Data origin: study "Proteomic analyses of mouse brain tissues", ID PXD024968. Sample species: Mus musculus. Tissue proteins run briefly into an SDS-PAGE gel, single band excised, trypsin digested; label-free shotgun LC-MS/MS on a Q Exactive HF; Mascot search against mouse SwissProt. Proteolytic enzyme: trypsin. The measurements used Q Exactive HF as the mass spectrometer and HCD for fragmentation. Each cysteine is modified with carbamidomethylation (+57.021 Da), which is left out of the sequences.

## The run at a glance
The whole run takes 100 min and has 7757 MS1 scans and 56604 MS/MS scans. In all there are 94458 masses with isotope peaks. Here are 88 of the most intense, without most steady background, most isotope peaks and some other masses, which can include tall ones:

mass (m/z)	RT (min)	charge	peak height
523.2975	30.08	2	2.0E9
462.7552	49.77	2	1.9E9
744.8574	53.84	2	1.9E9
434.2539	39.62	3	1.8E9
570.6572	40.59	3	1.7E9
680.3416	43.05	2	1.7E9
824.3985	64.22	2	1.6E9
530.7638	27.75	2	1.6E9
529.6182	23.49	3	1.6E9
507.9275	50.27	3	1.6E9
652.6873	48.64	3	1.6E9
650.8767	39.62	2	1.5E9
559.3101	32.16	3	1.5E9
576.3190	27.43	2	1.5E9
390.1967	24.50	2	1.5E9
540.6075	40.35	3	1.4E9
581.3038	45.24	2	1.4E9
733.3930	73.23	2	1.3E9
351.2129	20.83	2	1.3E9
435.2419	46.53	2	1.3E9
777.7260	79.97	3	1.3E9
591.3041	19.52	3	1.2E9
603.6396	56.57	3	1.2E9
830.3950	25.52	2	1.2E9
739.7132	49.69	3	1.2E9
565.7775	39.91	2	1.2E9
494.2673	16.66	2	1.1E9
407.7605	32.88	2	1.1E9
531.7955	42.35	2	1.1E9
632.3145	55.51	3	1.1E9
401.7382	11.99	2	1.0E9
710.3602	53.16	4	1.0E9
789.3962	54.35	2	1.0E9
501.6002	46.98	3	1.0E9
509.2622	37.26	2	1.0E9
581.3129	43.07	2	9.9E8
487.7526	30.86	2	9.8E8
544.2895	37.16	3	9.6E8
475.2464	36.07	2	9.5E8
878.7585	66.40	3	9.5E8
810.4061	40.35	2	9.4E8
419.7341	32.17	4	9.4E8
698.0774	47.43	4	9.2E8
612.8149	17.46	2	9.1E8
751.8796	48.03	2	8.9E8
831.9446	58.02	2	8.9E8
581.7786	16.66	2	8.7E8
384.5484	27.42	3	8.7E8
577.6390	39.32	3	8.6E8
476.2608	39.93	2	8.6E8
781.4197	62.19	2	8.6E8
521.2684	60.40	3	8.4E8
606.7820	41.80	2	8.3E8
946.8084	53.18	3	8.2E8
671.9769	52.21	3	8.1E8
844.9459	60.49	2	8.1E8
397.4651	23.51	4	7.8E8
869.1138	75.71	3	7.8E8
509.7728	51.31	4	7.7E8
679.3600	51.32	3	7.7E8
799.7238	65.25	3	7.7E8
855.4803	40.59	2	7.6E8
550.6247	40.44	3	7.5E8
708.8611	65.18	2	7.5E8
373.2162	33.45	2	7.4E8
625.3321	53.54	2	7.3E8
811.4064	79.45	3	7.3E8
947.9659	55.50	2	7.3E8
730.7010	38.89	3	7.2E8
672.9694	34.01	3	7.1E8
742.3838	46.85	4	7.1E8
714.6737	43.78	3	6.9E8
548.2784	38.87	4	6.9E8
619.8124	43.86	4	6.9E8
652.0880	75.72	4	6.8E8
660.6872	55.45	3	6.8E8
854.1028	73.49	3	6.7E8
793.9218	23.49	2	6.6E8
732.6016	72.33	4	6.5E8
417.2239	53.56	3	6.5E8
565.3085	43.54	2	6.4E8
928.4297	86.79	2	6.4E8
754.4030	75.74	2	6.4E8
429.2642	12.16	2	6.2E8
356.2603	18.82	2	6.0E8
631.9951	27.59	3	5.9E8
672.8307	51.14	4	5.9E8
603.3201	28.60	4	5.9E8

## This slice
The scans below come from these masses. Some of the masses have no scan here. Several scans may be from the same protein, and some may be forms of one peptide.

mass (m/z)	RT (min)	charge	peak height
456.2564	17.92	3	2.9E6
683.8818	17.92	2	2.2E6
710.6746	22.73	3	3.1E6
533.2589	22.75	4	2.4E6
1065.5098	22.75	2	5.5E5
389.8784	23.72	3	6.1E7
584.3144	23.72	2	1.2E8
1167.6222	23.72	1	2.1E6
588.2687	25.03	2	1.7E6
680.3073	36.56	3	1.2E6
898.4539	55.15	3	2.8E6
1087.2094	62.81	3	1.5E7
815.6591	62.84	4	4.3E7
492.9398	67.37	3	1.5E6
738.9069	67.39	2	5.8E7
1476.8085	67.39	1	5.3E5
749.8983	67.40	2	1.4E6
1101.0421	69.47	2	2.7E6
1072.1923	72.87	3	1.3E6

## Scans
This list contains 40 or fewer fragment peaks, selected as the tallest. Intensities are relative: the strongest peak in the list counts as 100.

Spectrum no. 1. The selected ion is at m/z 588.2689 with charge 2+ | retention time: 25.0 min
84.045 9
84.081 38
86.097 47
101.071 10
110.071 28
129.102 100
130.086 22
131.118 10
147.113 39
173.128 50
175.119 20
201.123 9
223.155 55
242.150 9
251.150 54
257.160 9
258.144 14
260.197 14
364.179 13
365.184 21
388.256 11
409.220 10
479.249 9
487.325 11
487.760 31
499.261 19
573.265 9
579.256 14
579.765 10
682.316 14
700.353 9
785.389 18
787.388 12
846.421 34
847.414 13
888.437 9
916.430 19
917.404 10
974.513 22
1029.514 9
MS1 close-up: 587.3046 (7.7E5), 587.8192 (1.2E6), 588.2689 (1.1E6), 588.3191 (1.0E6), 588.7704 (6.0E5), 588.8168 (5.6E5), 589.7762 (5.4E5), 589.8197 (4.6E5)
Call: LQTESGEFSR with a sodium ion in place of a proton (+21.982 Da) (unlocalised), probability 40%
Source protein: Myosin-2 (Myh2, G3UW82), if the peptide is right
Fragment assignments: y1 at 175.12 | y3 at 409.22 | y6 at 682.32 | b2 at 242.15 | parent-H2O 2+ at 579.26 | parent-NH3 2+ at 579.77 | Imm-E-H2O at 84.05 | Imm-L/I at 86.10 | Imm-Q at 101.07

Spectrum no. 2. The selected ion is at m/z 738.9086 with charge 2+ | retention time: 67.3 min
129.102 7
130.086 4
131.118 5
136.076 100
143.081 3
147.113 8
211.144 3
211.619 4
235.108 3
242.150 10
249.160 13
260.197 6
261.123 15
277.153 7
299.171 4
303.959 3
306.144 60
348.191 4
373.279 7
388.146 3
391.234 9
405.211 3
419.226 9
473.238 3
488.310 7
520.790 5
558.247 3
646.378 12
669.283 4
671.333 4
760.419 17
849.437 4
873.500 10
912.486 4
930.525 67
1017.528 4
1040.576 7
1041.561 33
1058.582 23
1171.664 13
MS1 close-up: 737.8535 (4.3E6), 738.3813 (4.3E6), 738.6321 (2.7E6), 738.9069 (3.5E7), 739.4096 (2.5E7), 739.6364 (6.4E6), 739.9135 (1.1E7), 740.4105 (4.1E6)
Call: AAYLQGLNSADLLK, probability 99%
Source protein: Myosin-2 (Myh2, G3UW82)
Fragment assignments: y1 at 147.11 | y2 at 260.20 | y3 at 373.28 | y4 at 488.31 | y6 at 646.38 | y7 at 760.42 | y8 at 873.50 | y9 at 930.53 | y10 at 1058.58 | y11 at 1171.66 | b2 at 143.08 | b3 at 306.14 | b4 at 419.23 | y1-H2O at 129.10 | y1-NH3 at 130.09 | y10-H2O at 1040.58 | y10-NH3 at 1041.56 | y10-H2O 2+ at 520.79 | a4 at 391.23 | int. AY at 235.11 | int. LQ at 242.15 | int. YL-CO at 249.16 | int. YL at 277.15 | int. LQG at 299.17 | int. AYL at 348.19 | int. NSAD at 388.15 | int. YLQ at 405.21 | Imm-Y at 136.08

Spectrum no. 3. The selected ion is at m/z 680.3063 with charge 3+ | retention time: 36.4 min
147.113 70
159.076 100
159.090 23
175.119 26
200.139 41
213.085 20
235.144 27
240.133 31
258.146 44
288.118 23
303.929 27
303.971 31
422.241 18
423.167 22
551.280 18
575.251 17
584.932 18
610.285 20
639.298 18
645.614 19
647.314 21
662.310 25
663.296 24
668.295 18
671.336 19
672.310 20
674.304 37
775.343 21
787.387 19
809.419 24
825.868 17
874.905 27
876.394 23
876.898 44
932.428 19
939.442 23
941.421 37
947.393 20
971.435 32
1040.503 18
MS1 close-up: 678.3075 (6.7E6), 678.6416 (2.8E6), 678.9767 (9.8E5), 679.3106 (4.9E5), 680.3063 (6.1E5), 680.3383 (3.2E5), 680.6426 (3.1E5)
Call: SAETEKEMATMKEEFQK and a sodium ion in place of a proton (+21.982 Da), position not fixed by the fragments, probability 90%
Source protein: Myosin-2 (Myh2, G3UW82) (or a close relative)
Fragment assignments: y1 at 147.11 | y3 at 422.24 | y4 at 551.28 | y7 at 939.44 | y8 at 1040.50 | y13 2+ at 825.87 | y14 2+ at 876.39 | b2 at 159.08 | b3 at 288.12 | y2-NH3 at 258.15 | y5-H2O at 662.31 | y5-NH3 at 663.30 | parent-H2O 3+ at 674.30 | y14 2+ iso1 at 876.90

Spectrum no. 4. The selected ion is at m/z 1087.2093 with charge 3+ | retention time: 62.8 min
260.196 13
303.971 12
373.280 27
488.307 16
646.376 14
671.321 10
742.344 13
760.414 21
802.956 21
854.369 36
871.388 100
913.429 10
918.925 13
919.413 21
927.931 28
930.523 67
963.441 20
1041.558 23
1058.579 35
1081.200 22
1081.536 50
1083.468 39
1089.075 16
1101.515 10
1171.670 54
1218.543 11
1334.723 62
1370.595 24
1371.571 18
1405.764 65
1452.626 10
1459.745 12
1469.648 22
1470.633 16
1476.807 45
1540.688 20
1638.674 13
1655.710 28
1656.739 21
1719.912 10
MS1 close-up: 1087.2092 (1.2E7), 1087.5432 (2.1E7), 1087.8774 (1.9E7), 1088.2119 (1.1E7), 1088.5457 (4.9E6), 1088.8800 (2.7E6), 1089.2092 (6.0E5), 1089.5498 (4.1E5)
Compared with scan 2, the neutral mass is about 1782.80 Da heavier. Shared peaks include scan 2's y2, y3, y4, y6, y7, y9, y10 and y11.
Call: QREEQAEPDGTEVADKAAYLQGLNSADLLK, probability 99%
Source protein: Myosin-2 (Myh2, G3UW82)
Fragment assignments: y2 at 260.20 | y3 at 373.28 | y4 at 488.31 | y6 at 646.38 | y7 at 760.41 | y9 at 930.52 | y10 at 1058.58 | y11 at 1171.67 | y12 at 1334.72 | y13 at 1405.76 | y14 at 1476.81 | y15 2+ at 802.96 | y16 at 1719.91 | y21 2+ at 1089.08 | b6 at 742.34 | b7 at 871.39 | b9 at 1083.47 | b12 at 1370.60 | b13 at 1469.65 | b14 at 1540.69 | b15 at 1655.71 | b17 2+ at 927.93 | b18 2+ at 963.44 | b20 2+ at 1101.52 | y10-NH3 at 1041.56 | b7-NH3 at 854.37 | b13-NH3 at 1452.63 | b15-NH3 at 1638.67 | b17-H2O 2+ at 918.93 | b17-NH3 2+ at 919.41 | parent-H2O 3+ at 1081.20 | parent-NH3 3+ at 1081.54

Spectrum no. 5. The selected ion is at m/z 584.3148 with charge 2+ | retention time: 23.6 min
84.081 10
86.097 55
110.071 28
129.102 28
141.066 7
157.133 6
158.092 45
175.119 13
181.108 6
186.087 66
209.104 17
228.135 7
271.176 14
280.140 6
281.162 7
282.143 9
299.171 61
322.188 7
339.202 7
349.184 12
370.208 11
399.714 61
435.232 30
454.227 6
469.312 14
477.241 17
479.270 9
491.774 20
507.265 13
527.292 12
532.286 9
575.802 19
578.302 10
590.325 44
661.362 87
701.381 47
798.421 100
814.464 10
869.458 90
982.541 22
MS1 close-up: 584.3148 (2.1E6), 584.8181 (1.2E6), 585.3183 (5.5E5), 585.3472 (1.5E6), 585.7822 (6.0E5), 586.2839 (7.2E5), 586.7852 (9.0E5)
Call: NALAHALQSSR, probability 99%
Source protein: Myosin-2 (Myh2, G3UW82) (or a close relative)
Fragment assignments: y1 at 175.12 | y3 at 349.18 | y4 at 477.24 | y5 at 590.33 | y6 at 661.36 | y7 at 798.42 | y7 2+ at 399.71 | y8 at 869.46 | y8 2+ at 435.23 | y9 at 982.54 | y9 2+ at 491.77 | y10 2+ at 527.29 | b2 at 186.09 | b3 at 299.17 | b4 at 370.21 | b5 at 507.27 | b6 at 578.30 | b3-H2O at 281.16 | b3-NH3 at 282.14 | a2 at 158.09 | a3 at 271.18 | a5 at 479.27 | parent-NH3 2+ at 575.80 | int. AH-CO at 181.11 | int. AH at 209.10 | int. AHA at 280.14 | int. LAH at 322.19 | Imm-L/I at 86.10 | Imm-H at 110.07

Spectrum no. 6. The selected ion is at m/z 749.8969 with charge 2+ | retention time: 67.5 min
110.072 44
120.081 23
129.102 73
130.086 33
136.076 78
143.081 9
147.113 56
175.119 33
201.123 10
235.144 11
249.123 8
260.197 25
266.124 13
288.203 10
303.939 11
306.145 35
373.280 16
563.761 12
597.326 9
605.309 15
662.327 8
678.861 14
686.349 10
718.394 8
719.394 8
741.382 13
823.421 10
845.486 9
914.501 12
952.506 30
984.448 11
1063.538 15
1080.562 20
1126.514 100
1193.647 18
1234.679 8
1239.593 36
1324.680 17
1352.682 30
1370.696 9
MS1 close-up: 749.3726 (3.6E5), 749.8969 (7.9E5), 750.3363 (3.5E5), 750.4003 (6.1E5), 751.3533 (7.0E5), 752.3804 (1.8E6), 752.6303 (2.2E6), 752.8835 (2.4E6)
Compared with scan 2, the neutral mass is about 21.98 Da heavier. Shared peaks include that scan's b2, b3, y1, y2 and y3. Shifted by that mass: scan 2's y9 to 952.51, y10 to 1080.56, y11 to 1193.65.
Call: AAYLQGLNSADLLK + a sodium ion in place of a proton (+21.982 Da) (site open), probability 90%
Source protein: Myosin-2 (Myh2, G3UW82)
Fragment assignments: y1 at 147.11 | y2 at 260.20 | y3 at 373.28 | y9 at 952.51 | y10 at 1080.56 | y11 at 1193.65 | y11 2+ at 597.33 | y12 2+ at 678.86 | b2 at 143.08 | b3 at 306.15 | b11 at 1126.51 | b12 at 1239.59 | b13 at 1352.68 | y1-H2O at 129.10 | y1-NH3 at 130.09 | y10-NH3 at 1063.54 | a13 at 1324.68 | parent-NH3 2+ at 741.38 | Imm-Y at 136.08

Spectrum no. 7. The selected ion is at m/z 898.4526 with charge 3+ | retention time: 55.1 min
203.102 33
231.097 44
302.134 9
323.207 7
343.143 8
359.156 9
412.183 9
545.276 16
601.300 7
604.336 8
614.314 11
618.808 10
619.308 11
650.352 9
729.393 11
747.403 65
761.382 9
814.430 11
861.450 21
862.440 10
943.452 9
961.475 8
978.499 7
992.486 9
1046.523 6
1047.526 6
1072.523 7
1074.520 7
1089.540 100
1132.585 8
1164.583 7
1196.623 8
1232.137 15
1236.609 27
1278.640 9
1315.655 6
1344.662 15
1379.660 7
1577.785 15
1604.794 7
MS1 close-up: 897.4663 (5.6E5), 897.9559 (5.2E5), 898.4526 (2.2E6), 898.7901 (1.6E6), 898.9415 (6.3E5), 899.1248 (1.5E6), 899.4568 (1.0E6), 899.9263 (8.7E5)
Call: TEAGATLTVKEDQIFPMNPPKYDK, probability 90%
Source protein: Myosin-2 (Myh2, G3UW82)
Fragment assignments: y5 at 650.35 | y6 at 747.40 | y7 at 861.45 | y8 at 992.49 | y9 at 1089.54 | y9 2+ at 545.28 | y10 at 1236.61 | y10 2+ at 618.81 | y19 2+ at 1132.59 | y21 2+ at 1196.62 | y22 2+ at 1232.14 | b2 at 231.10 | b3 at 302.13 | b4 at 359.16 | b13 at 1344.66 | y6-H2O at 729.39 | y9-NH3 at 1072.52 | b5-H2O at 412.18 | a2 at 203.10 | int. PPK at 323.21 | int. PMN at 343.14 | int. PPKYD at 601.30 | y10 2+ iso1 at 619.31

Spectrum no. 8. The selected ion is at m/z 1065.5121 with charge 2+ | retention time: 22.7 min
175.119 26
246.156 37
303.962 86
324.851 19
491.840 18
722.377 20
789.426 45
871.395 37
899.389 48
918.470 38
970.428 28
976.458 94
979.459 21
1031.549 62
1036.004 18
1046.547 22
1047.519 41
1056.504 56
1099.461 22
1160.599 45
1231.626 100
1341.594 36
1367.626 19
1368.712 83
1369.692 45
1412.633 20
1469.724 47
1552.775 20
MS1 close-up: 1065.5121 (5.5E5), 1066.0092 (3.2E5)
Call: [-17.0265]-QKYEETHAELEASQKEAR, probability 99%
Source protein: Myosin-2 (Myh2, G3UW82)
Fragment assignments: y1 at 175.12 | y2 at 246.16 | y7 at 789.43 | y8 at 918.47 | y9 at 1031.55 | y10 at 1160.60 | y11 at 1231.63 | y13 at 1469.72 | b7 at 899.39 | b8 at 970.43 | b9 at 1099.46 | b11 at 1341.59 | b12 at 1412.63 | a7 at 871.40 | parent-H2O 2+ at 1056.50

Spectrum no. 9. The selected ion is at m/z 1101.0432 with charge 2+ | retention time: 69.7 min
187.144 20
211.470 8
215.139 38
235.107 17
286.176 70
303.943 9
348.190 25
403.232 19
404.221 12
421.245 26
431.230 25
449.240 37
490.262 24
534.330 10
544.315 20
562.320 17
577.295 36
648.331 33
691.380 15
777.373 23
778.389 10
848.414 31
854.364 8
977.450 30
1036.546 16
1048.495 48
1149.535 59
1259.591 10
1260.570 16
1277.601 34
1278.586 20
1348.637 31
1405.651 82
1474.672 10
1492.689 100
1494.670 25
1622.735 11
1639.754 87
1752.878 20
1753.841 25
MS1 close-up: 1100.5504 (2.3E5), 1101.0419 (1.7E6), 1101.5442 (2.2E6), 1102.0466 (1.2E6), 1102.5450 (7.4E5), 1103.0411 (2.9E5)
Call: TLAYLFSGAQTAEAEASSGGAAK, probability 99%
Source protein: Myosin-2 (Myh2, G3UW82)
Fragment assignments: y5 at 403.23 | y6 at 490.26 | y7 at 577.30 | y8 at 648.33 | y9 at 777.37 | y10 at 848.41 | y11 at 977.45 | y12 at 1048.50 | y13 at 1149.54 | y14 at 1277.60 | y15 at 1348.64 | y16 at 1405.65 | y17 at 1492.69 | y18 at 1639.75 | b2 at 215.14 | b3 at 286.18 | b4 at 449.24 | b5 at 562.32 | y14-H2O at 1259.59 | y14-NH3 at 1260.57 | y17-H2O at 1474.67 | y18-NH3 at 1622.74 | b4-H2O at 431.23 | b5-H2O at 544.32 | b6-H2O at 691.38 | a2 at 187.14 | a4 at 421.25 | a5 at 534.33 | int. AY at 235.11 | int. LAY at 348.19

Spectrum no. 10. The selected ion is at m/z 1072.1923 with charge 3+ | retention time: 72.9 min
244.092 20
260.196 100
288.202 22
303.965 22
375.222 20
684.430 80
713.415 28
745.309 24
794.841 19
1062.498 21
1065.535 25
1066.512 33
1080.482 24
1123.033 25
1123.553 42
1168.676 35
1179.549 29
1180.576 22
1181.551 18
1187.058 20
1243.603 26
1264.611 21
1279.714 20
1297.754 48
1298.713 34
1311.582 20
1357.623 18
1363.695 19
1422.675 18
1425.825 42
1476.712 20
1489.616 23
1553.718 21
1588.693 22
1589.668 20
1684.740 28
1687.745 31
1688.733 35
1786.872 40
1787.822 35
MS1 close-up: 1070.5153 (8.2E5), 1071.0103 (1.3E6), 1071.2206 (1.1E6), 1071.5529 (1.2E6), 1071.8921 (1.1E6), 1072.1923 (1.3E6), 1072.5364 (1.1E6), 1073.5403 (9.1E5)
Call: EKNDLQLQVQAEAEGLADAEERCDQLIK selected as M+1, probability 30%; or EKN[+0.9840]DLQLQVQAEAEGLADAEERCDQLIK, probability 20%; or EKNDLQ[+0.9840]LQVQAEAEGLADAEERCDQLIK, probability 10%
Source protein: Myosin-2 (Myh2, G3UW82), if the peptide is right
Fragment assignments, assuming the first: y2 at 260.20 | y20 2+ at 1123.03 | y21 2+ at 1187.06 | y22 2+ at 1243.60

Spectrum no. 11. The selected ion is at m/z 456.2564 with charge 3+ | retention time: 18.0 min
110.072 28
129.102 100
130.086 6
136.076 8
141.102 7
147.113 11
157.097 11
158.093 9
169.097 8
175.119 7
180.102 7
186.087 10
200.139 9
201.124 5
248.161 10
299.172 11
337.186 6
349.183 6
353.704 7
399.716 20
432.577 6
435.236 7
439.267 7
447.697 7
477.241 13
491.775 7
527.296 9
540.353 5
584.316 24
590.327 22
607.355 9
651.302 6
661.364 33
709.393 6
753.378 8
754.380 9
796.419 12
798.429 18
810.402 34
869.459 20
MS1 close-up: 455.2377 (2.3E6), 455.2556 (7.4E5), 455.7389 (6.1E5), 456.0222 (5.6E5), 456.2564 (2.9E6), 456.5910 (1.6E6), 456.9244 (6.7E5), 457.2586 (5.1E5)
Relative to scan 5, the neutral mass is about 199.13 Da heavier. The peaks in common include scan 5's y5, y6, y7, y7 2+, y8, y8 2+, y9 2+ and y10 2+.
Call: AKNALAHALQSSR, probability 99%
Source protein: Myosin-2 (Myh2, G3UW82) (or a close relative)
Fragment assignments: y1 at 175.12 | y3 at 349.18 | y4 at 477.24 | y5 at 590.33 | y6 at 661.36 | y7 at 798.43 | y7 2+ at 399.72 | y8 at 869.46 | y8 2+ at 435.24 | y9 2+ at 491.78 | y10 2+ at 527.30 | y11 2+ at 584.32 | y12 3+ at 432.58 | b2 at 200.14 | b7 2+ at 353.70 | y1-NH3 at 158.09 | int. NA at 186.09 | int. NAL at 299.17 | Imm-H at 110.07

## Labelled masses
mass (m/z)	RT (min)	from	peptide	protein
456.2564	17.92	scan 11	AKNALAHALQSSR	Myh2 (or a close relative)
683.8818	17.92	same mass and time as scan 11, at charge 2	AKNALAHALQSSR	Myh2 (or a close relative)
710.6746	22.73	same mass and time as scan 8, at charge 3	[-17.0265]-QKYEETHAELEASQKEAR	Myh2
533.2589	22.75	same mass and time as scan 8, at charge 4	[-17.0265]-QKYEETHAELEASQKEAR	Myh2
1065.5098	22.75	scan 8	[-17.0265]-QKYEETHAELEASQKEAR	Myh2
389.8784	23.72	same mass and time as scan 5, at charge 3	NALAHALQSSR	Myh2 (or a close relative)
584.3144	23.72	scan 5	NALAHALQSSR	Myh2 (or a close relative)
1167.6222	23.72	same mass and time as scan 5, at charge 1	NALAHALQSSR	Myh2 (or a close relative)
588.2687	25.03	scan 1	LQTESGEFSR with a sodium ion in place of a proton (+21.982 Da); the site is not settled (only a guess)	Myh2, if the peptide is right
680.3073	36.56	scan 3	SAETEKEMATMKEEFQK + a sodium ion in place of a proton (+21.982 Da) (site open)	Myh2 (or a close relative)
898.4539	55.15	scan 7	TEAGATLTVKEDQIFPMNPPKYDK	Myh2
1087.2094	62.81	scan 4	QREEQAEPDGTEVADKAAYLQGLNSADLLK	Myh2
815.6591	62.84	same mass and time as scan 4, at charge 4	QREEQAEPDGTEVADKAAYLQGLNSADLLK	Myh2
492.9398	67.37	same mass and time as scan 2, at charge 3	AAYLQGLNSADLLK	Myh2
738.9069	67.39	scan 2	AAYLQGLNSADLLK	Myh2
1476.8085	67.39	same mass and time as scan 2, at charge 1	AAYLQGLNSADLLK	Myh2
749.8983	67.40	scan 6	AAYLQGLNSADLLK, carrying a sodium ion in place of a proton (+21.982 Da) at an undetermined site	Myh2
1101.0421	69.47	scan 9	TLAYLFSGAQTAEAEASSGGAAK	Myh2
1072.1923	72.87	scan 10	EKNDLQLQVQAEAEGLADAEERCDQLIK selected as M+1 (only a guess)	Myh2, if the peptide is right

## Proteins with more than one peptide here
- Scans 2, 3, 4, 5, 6, 7, 8, 9 and 11: 8 peptides of Myosin-2 (Myh2, G3UW82). These scans cover residues 64-87, 371-400, 619-641, 849-865, 1332-1344 and 1465-1482 of its 1942 residues. 3 of the peptides could also come from a close relative. Scans 1 and 10 may belong here too.